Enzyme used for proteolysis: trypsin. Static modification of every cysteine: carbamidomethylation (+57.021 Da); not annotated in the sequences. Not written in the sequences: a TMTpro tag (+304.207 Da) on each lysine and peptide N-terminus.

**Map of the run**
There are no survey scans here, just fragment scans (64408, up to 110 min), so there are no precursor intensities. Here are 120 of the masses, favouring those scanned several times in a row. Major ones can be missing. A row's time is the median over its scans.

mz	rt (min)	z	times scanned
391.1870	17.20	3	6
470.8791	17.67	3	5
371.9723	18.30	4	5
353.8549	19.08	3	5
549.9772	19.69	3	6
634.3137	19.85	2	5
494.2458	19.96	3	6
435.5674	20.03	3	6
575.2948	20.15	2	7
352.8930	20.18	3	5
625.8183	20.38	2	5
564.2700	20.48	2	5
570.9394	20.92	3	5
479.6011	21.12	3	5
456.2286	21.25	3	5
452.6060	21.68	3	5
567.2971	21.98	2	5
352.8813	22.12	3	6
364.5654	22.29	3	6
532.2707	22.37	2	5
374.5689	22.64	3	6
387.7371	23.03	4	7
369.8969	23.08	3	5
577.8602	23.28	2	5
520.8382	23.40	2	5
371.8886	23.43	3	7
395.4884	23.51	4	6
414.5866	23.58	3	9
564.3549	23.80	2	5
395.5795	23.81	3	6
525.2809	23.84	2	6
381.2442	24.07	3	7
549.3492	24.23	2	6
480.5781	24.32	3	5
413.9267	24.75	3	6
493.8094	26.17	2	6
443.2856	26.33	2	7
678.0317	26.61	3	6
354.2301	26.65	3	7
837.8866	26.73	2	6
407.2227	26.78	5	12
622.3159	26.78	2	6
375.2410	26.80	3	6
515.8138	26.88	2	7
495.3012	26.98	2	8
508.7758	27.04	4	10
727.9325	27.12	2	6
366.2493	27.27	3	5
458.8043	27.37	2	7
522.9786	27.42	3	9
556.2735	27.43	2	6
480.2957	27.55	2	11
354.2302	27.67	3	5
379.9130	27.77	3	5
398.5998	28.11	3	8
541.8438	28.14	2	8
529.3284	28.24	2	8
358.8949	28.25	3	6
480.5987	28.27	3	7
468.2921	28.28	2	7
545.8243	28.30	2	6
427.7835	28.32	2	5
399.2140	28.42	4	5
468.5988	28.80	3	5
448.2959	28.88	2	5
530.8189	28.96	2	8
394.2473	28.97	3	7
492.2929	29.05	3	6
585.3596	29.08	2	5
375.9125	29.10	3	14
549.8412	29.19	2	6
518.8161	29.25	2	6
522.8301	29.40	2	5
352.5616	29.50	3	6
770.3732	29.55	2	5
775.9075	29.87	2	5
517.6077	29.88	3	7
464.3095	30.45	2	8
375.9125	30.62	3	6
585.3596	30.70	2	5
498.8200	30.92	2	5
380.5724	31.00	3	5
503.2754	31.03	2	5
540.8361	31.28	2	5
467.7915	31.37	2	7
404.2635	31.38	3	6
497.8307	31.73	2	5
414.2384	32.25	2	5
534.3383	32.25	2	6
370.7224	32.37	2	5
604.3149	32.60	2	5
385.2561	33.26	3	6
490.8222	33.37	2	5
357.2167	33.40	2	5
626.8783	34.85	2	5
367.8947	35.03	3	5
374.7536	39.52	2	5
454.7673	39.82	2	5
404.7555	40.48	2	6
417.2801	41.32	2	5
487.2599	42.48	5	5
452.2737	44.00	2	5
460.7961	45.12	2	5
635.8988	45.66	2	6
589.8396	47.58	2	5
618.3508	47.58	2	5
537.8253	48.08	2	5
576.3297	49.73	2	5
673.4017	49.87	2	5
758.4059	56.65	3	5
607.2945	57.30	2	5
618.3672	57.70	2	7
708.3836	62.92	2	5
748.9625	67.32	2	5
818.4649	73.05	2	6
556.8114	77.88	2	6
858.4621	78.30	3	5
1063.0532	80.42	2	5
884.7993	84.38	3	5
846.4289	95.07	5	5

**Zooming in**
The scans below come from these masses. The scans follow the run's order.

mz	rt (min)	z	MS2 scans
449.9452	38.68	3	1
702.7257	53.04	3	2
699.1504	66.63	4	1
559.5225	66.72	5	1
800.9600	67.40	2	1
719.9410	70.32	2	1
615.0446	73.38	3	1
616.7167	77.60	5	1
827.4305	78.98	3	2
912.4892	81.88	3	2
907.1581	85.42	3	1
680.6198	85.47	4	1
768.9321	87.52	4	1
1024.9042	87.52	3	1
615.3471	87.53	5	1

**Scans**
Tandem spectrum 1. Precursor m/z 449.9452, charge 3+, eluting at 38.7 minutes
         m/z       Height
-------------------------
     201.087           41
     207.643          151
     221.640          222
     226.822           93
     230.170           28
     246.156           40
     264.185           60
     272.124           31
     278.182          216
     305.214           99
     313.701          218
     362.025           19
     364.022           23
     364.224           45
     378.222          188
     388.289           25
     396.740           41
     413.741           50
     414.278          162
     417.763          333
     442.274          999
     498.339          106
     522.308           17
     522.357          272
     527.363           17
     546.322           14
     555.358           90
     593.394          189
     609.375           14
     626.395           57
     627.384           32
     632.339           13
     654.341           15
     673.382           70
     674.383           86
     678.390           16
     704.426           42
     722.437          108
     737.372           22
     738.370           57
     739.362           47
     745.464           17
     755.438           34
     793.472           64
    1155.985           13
Sequence: HLAEAAK [0.99]
Peak identities:
int AE 201.087
b1 2+ 221.640
int AEA 272.124
b2 2+ 278.182
cleaved tag 305.214
b3 2+ 313.701
b4 2+ 378.222
b5 2+ 413.741
a1 414.278
b1 442.274
y2 522.357
a2 527.363
b2 555.358
y3 593.394
b3 626.395
y4-H2O 704.426
y4 722.437
b4 755.438
y5 793.472

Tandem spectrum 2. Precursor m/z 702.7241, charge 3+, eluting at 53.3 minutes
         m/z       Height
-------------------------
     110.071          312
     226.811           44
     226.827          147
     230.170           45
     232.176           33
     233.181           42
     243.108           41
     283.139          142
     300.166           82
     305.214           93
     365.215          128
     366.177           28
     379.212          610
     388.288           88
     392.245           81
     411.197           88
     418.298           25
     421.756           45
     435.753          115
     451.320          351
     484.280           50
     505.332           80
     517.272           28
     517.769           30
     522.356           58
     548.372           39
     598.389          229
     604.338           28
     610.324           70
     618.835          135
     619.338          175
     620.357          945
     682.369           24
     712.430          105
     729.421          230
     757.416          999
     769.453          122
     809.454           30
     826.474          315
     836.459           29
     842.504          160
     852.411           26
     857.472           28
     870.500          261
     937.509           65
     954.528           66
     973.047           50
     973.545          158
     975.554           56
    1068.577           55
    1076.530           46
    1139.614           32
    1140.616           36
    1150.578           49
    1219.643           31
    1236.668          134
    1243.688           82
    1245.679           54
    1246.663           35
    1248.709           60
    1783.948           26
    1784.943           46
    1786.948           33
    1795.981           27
Sequence: SIDHIPANQGGNFK [0.99]
Peak identities:
Imm-H 110.071
int NQ 243.108
int PAN 283.139
cleaved tag 305.214
int IDH 366.177
b4 2+ 379.212
b1 392.245
int PANQ 411.197
b5 2+ 435.753
y1 451.320
b6 2+ 484.280
b2 505.332
y2 598.389
y9-NH3 2+ 610.324
y9 2+ 618.835
y9 2+ isotope 619.338
b3 620.357
y3 712.430
a4 729.421
b4 757.416
y4 769.453
y5-NH3 809.454
y5 826.474
a5 842.504
b5 870.500
y6-NH3 937.509
y6 954.528
y7 1068.577
y8 1139.614
y8 isotope 1140.616
y9-NH3 1219.643
y9 1236.668

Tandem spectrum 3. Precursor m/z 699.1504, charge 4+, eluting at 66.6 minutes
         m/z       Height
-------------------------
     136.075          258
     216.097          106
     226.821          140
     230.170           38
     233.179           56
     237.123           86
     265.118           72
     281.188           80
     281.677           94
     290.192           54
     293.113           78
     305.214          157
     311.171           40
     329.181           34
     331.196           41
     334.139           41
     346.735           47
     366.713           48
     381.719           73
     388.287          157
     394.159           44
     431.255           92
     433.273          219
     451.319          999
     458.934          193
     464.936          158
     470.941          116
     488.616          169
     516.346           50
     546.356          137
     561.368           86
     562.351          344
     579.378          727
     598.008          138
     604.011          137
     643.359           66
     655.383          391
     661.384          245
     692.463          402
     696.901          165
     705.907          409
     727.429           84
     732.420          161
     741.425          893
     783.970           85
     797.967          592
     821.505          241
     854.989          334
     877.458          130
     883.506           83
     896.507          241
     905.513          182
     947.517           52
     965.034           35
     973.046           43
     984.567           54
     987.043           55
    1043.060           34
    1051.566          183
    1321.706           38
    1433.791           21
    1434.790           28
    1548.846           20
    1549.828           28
Sequence: QLDTDKTALNTYELQK [0.99]
Peak identities:
Imm-Y 136.075
int NT 216.097
int TY-CO 237.123
int TY 265.118
y2-NH3 2+ 281.677
y2 2+ 290.192
int YE 293.113
cleaved tag 305.214
int LNT-H2O 311.171
int LNT 329.181
y3 2+ 346.735
int TYE 394.159
b1 433.273
y1 451.319
b2 546.356
y2-H2O 561.368
y2-NH3 562.351
y2 579.378
b6 2+ 655.383
b3 661.384
y3 692.463
b7-H2O 2+ 696.901
b7 2+ 705.907
b8-H2O 2+ 732.420
b8 2+ 741.425
b9 2+ 797.967
y4 821.505
b10 2+ 854.989
b5 877.458
b11-H2O 2+ 896.507
b11 2+ 905.513
y5 984.567
b12 2+ 987.043
b13-NH3 2+ 1043.060
b13 2+ 1051.566

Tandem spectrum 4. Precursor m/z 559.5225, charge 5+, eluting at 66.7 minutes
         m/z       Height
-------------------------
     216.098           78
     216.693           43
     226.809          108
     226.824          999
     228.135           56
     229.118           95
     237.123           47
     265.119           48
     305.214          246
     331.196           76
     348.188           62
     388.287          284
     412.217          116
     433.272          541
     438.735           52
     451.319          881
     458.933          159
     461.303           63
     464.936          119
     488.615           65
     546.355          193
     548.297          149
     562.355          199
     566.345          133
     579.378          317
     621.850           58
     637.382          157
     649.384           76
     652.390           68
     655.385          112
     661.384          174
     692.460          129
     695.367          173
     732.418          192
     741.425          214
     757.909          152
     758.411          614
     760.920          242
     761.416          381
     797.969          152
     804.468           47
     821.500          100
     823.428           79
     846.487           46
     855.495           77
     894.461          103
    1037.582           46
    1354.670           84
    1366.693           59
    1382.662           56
The same neutral mass as scan 3, in a different charge state and at about the same time. Shared peaks include scan 3's b3, b6 2+, b8 2+, b9 2+, y1, y2, y3 and y4.
Sequence: QLDTDKTALNTYELQK [0.99]
Peak identities:
cleaved tag 305.214
b1 433.272
y1 451.319
b2 546.355
y2-NH3 562.355
y2 579.378
int TDK 649.384
b6 2+ 655.385
b3 661.384
y3 692.460
b8-H2O 2+ 732.418
b8 2+ 741.425
b9 2+ 797.969
y4-NH3 804.468
y4 821.500

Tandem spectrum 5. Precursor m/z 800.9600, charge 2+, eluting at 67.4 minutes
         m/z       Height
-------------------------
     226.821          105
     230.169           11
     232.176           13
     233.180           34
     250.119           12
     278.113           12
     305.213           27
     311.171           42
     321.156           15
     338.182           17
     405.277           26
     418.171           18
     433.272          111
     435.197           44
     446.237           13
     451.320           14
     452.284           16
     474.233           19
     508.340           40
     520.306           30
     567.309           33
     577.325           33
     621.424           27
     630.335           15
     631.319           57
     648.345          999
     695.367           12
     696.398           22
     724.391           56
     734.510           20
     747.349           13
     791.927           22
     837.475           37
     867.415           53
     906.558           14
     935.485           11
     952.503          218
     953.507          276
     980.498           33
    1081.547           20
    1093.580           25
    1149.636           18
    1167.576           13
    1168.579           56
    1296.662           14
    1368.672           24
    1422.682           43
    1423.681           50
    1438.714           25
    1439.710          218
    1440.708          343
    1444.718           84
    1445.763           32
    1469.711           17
Sequence: FDQGDIIGK [0.90]
Peak identities:
cleaved tag 305.213
y1 451.320
b1 452.284
y2 508.340
b2 567.309
y3 621.424
b3 695.367
y4 734.510
b5 867.415
y6 906.558
b6 980.498
b7 1093.580
y8 1149.636
Probable second peptide in the scan: QSGFLDPVNYR [z=2] - y2 338.182, b2 520.306, b3 577.325, y5 648.345, b4 724.391, b5 837.475, b6 952.503, y10 1167.576

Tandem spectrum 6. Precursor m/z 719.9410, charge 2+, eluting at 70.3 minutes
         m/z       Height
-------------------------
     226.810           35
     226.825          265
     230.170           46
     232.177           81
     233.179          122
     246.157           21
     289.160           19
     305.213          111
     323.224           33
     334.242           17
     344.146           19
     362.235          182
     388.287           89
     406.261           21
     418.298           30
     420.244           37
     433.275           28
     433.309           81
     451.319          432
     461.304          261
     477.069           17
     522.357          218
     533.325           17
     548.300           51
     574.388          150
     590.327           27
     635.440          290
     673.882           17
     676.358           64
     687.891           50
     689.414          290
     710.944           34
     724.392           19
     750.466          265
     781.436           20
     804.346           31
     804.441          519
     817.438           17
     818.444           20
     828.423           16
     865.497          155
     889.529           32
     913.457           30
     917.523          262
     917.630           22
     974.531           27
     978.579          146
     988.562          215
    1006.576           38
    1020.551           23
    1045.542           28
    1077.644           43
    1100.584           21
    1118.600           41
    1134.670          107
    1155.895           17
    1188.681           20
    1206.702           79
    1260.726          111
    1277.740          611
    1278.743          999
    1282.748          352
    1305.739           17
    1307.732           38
Sequence: GVLN[Deamidated]DLAK [0.98]
Peak identities:
cleaved tag 305.213
a1 334.242
int LN[Deamidated]D 344.146
b1 362.235
a2 433.309
y1 451.319
b2 461.304
y2 522.357
b3 574.388
y3 635.440
b4 689.414
y4 750.466
b5 804.441
y5 865.497
a6 889.529
b6 917.523
y6 978.579
b7 988.562
y7 1077.644

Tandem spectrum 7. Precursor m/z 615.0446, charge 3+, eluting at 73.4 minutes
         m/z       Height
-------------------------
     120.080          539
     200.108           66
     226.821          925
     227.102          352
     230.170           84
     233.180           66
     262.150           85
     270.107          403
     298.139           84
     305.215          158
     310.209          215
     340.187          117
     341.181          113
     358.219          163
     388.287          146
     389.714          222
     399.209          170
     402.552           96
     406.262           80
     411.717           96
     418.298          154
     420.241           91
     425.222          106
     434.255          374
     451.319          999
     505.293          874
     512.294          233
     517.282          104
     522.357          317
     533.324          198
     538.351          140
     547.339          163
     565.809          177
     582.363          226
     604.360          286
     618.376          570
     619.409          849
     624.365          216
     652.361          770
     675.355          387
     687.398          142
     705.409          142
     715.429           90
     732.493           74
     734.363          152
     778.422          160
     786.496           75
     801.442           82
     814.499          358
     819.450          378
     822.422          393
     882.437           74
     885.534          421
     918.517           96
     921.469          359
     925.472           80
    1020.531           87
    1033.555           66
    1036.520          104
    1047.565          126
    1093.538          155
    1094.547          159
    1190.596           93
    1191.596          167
Sequence: LQ[Deamidated]APVAPELPAK [0.99]
Peak identities:
int Q[Deamidated]AP 298.139
cleaved tag 305.215
y3 2+ 310.209
int PEL 340.187
b1 418.298
y1 451.319
y2 522.357
b2 547.339
b3 618.376
y3 619.409
b4 715.429
y4 732.493
b5 814.499
b6 885.534

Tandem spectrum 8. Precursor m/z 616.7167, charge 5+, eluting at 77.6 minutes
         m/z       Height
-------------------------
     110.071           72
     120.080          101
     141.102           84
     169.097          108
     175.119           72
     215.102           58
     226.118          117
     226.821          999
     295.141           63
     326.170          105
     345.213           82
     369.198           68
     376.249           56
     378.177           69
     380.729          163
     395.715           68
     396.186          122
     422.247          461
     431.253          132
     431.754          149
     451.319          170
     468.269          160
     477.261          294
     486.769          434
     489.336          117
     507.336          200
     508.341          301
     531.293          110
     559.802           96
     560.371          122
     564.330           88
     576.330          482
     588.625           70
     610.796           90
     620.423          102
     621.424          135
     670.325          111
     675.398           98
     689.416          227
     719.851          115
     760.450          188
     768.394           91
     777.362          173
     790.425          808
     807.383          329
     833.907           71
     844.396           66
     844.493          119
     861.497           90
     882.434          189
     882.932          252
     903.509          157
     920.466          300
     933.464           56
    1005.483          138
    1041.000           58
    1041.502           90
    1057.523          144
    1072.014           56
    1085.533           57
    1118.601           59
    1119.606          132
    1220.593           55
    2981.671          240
Sequence: GDVVDLPAGSTPLDFAYHIHSDVGHR [0.99]
Peak identities:
Imm-H 110.071
Imm-F 120.080
y1 175.119
int PAG 226.118
int DLP 326.170
y3 369.198
y4 468.269
b2 477.261
b3 576.330
y15 3+ 588.625
y10 2+ 610.796
y6 670.325
b4 675.398
y12 2+ 719.851
y13 2+ 777.362
b5 790.425
y7 807.383
y14 2+ 833.907
y15 2+ 882.434
y15 2+ isotope 882.932
b6 903.509
y8 920.466
y9 1057.523
y10 1220.593

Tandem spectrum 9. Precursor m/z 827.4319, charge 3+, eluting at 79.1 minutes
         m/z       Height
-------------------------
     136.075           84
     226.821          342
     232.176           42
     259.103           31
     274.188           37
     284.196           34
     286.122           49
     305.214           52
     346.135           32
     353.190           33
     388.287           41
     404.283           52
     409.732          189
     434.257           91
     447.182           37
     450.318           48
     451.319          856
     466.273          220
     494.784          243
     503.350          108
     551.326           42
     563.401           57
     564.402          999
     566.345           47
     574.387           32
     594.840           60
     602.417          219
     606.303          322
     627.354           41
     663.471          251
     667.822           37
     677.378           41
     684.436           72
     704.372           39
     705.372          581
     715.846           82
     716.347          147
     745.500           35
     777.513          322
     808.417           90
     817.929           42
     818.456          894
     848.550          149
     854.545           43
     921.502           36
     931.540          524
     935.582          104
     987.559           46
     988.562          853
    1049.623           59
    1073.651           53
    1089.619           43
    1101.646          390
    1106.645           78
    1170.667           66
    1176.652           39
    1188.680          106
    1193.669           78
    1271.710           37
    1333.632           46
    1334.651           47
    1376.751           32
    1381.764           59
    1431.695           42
Sequence: VVVPMGYPPNNEAYIEEVR [0.90]
Peak identities:
Imm-Y 136.075
y2 274.188
cleaved tag 305.214
b1 404.283
b2 503.350
b3 602.417
y12 2+ 715.846
y6 808.417
y11 1333.632
Probable second peptide in the scan: EGDVLLGISTSGNSANVIK [z=3] - y1 451.319, y2 564.402, b3 606.303, y3 663.471, b4 705.372, y4 777.513, b5 818.456, y5 848.550, b6 931.540, y6 935.582, b7 988.562, y7 1049.623, b8 1101.646, y8 1106.645, b9 1188.680, y9 1193.669, b11 1376.751, y11 1381.764

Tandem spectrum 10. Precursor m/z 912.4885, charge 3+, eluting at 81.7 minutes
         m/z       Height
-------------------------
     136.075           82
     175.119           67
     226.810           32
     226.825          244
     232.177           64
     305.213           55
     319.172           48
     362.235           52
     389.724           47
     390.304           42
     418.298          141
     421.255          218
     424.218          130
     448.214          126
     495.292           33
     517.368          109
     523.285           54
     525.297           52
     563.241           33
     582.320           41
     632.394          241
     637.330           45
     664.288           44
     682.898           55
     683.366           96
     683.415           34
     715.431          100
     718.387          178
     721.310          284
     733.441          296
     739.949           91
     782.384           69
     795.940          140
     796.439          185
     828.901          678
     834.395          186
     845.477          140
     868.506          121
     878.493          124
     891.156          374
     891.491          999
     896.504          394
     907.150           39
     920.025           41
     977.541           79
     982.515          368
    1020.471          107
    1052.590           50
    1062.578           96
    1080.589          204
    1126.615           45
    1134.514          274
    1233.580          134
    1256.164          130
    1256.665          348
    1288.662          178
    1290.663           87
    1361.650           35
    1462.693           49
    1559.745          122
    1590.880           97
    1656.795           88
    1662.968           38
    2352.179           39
Sequence: GYGTLADVPEKVDM[Oxidation]VDVFR [0.90]
Peak identities:
Imm-Y 136.075
y1 175.119
cleaved tag 305.213
b1 362.235
y3 421.255
b2 525.297
b3 582.320
b4 683.366
y6-CH4SO 718.387
y6 782.384
parent-CH4SO 3+ 891.156
parent-CH4SO 3+ isotope 891.491
b12 2+ 920.025
b13 2+ 977.541
b7 982.515
y11-CH4SO 1590.880
Probable second peptide in the scan: LVDTYPSPPTQVNWLGTDESGR [z=3] - y3 319.172, y4 448.214, b2 517.368, y5 563.241, b3 632.394, y6 664.288, y7 721.310, b4 733.441, y8 834.395, b5 896.504, y9 1020.471, b7 1080.589, y10 1134.514, y11 1233.580, y13 1462.693, y14 1559.745, y15 1656.795

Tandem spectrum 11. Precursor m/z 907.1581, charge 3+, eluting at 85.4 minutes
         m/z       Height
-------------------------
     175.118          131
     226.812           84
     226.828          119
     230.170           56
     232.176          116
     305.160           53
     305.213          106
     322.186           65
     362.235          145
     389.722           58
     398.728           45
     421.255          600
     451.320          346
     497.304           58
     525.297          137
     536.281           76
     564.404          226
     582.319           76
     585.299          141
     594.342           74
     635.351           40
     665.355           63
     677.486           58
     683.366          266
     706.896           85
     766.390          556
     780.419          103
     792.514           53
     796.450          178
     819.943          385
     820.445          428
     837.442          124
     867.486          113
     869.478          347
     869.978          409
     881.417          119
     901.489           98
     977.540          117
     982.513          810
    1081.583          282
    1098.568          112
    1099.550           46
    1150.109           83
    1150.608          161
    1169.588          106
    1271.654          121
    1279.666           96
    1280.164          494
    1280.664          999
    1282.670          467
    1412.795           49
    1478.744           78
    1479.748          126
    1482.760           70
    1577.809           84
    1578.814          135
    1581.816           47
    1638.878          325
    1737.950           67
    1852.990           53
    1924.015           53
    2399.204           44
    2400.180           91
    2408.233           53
Relative to scan 10, the neutral mass is about 15.99 Da lighter. The peaks in common include scan 10's b1, b2, b3, b4, b7, b13 2+, y1 and y3. Moved by the same mass: scan 10's y6 to 766.390.
Sequence: GYGTLADVPEKVDMVDVFR [0.99]
Peak identities:
y1 175.118
y2-NH3 305.160
cleaved tag 305.213
y2 322.186
b1 362.235
y3 421.255
a2 497.304
b2 525.297
y4 536.281
b3 582.319
y5 635.351
b4-H2O 665.355
b4 683.366
y9 2+ 706.896
y6 766.390
b5 796.450
y11 2+ 819.943
y11 2+ isotope 820.445
b6 867.486
y12 2+ 869.478
y12 2+ isotope 869.978
y7 881.417
parent-NH3 3+ 901.489
b13 2+ 977.540
b7 982.513
b8 1081.583
b16 2+ 1150.109
b16 2+ isotope 1150.608
y9 1412.795
y11 1638.878
y12 1737.950
y13 1852.990
y14 1924.015
Probable second peptide in the scan: STTWGFNAYSDEYTDLIK [z=3] - y1 451.320, y2 564.404, b3 594.342, y3 677.486, b4 780.419, y4 792.514, b5 837.442, b8 1169.588

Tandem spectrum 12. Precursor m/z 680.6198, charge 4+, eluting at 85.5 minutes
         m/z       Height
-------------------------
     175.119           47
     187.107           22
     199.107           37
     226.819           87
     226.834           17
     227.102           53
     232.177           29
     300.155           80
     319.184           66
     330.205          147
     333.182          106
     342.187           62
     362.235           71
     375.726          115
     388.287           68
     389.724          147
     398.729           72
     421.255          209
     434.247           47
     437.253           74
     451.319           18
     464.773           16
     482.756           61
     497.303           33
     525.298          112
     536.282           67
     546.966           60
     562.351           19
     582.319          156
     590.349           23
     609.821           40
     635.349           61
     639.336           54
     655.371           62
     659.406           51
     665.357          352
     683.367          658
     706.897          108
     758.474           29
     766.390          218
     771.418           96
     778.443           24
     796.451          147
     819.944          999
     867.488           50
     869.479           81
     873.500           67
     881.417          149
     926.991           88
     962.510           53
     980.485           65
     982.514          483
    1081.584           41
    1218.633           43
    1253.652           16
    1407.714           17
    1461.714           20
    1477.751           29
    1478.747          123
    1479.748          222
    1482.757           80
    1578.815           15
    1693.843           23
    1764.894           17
Same neutral mass as scan 11, at another charge and at about the same time. The peaks in common include that scan's y3, y4, y5, y6, y7, y9 2+, y11 2+ and y12 2+.
Sequence: GYGTLADVPEKVDMVDVFR [0.99]
Peak identities:
y1 175.119
int PE-CO 199.107
int PE 227.102
int LAD 300.155
b1 362.235
y3 421.255
a2 497.303
b2 525.298
y4 536.282
y11 3+ 546.966
int EK 562.351
b3 582.319
y5 635.349
a4 655.371
int PEK 659.406
b4-H2O 665.357
b4 683.367
y9 2+ 706.897
int VPEK 758.474
y6 766.390
y10 2+ 771.418
b5-H2O 778.443
b5 796.451
y11 2+ 819.944
b6 867.488
y12 2+ 869.479
int PEKVD 873.500
y7 881.417
y13 2+ 926.991
y14 2+ 962.510
y8 980.485
b7 982.514
b8 1081.584

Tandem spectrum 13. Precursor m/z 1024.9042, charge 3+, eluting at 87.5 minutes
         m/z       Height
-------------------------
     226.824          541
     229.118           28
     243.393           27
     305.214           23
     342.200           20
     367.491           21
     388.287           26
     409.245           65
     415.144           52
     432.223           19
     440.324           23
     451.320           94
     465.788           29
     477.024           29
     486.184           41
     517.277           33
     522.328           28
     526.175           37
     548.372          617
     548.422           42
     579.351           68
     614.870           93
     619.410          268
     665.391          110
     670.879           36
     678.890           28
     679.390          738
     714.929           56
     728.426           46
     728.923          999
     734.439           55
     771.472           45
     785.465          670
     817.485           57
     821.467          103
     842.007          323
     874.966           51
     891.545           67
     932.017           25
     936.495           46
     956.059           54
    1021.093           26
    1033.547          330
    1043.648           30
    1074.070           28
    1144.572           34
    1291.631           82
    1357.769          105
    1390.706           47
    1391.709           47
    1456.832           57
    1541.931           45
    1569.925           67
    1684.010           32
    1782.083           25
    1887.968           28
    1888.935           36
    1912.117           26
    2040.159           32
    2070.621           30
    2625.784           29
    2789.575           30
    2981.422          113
Sequence: RLQDLLNAEVILVEEPDSDAPK [0.99]
Peak identities:
int DL 229.118
cleaved tag 305.214
int DLL 342.200
b4 2+ 409.245
int PDSD 415.144
y1 451.320
b5 2+ 465.788
int PDSDA 486.184
y7 2+ 517.277
b6 2+ 522.328
y2 548.372
b7 2+ 579.351
b8 2+ 614.870
y3 619.410
b9-NH3 2+ 670.879
b9 2+ 679.390
b10 2+ 728.923
y4 734.439
b11 2+ 785.465
b4 817.485
y5 821.467
b12 2+ 842.007
b13 2+ 891.545
y6 936.495
b14 2+ 956.059
y7 1033.547
b6 1043.648
y8-H2O 1144.572
y9 1291.631
b9 1357.769
y10 1390.706
y10 isotope 1391.709
b10 1456.832
a11 1541.931
b11 1569.925
b13 1782.083
b15 2040.159

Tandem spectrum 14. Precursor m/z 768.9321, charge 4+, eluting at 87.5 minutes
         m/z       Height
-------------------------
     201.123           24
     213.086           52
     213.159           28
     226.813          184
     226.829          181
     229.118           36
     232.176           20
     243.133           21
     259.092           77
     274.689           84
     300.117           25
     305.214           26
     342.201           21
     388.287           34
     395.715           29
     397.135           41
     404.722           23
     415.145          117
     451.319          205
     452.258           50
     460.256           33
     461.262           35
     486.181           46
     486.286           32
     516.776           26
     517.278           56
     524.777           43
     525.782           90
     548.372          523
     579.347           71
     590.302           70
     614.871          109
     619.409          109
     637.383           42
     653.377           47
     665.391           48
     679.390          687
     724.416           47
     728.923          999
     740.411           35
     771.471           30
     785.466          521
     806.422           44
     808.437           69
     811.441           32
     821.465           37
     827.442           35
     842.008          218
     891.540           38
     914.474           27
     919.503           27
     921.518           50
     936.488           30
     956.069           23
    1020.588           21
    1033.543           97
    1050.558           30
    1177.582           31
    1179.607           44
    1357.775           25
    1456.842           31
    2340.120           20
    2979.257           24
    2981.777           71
The same neutral mass as scan 13, at another charge and at about the same time. Shared peaks include that scan's b14 2+, y1, y2, y3, y5, y6, y7 and y7 2+.
Sequence: RLQDLLNAEVILVEEPDSDAPK [0.99]
Peak identities:
int DL-CO 201.123
int PD 213.086
int VI 213.159
int DL 229.118
int EE 259.092
y2 2+ 274.689
int PDS 300.117
cleaved tag 305.214
int DLL 342.201
int PDSD 415.145
y1 451.319
int PDSDA 486.181
y7 2+ 517.278
y2 548.372
b7 2+ 579.347
b8 2+ 614.871
y3 619.409
b9 2+ 679.390
b10 2+ 728.923
b11 2+ 785.466
y5 821.465
b12 2+ 842.008
b13 2+ 891.540
y14-NH3 2+ 914.474
y6 936.488
b14 2+ 956.069
b15 2+ 1020.588
y7 1033.543
b9 1357.775
b10 1456.842

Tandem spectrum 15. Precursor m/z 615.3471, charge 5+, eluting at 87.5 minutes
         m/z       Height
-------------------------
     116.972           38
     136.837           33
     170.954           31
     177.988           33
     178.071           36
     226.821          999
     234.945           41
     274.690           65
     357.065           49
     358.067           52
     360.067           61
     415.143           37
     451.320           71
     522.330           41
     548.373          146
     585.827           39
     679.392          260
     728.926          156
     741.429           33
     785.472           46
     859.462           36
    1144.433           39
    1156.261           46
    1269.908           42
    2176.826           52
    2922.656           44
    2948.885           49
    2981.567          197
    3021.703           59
The same neutral mass as scan 14, at another charge and at about the same time. Shared peaks include that scan's b9 2+, b10 2+, b11 2+, y1, y2 and y2 2+.
Sequence: RLQDLLNAEVILVEEPDSDAPK [0.90]
Peak identities:
y2 2+ 274.690
int PDSD 415.143
y1 451.320
b6 2+ 522.330
y2 548.373
b9 2+ 679.392
b10 2+ 728.926
b11 2+ 785.472

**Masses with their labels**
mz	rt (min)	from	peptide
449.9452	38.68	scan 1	HLAEAAK
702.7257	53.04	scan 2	SIDHIPANQGGNFK
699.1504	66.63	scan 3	QLDTDKTALNTYELQK
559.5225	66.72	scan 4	QLDTDKTALNTYELQK
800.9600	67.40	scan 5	FDQGDIIGK
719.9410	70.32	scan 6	GVLN[Deamidated]DLAK
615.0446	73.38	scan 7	LQ[Deamidated]APVAPELPAK
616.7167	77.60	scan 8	GDVVDLPAGSTPLDFAYHIHSDVGHR
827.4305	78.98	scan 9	VVVPMGYPPNNEAYIEEVR
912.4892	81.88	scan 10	GYGTLADVPEKVDM[Oxidation]VDVFR
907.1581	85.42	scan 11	GYGTLADVPEKVDMVDVFR
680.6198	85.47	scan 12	GYGTLADVPEKVDMVDVFR
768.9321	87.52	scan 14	RLQDLLNAEVILVEEPDSDAPK
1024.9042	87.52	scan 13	RLQDLLNAEVILVEEPDSDAPK
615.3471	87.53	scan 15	RLQDLLNAEVILVEEPDSDAPK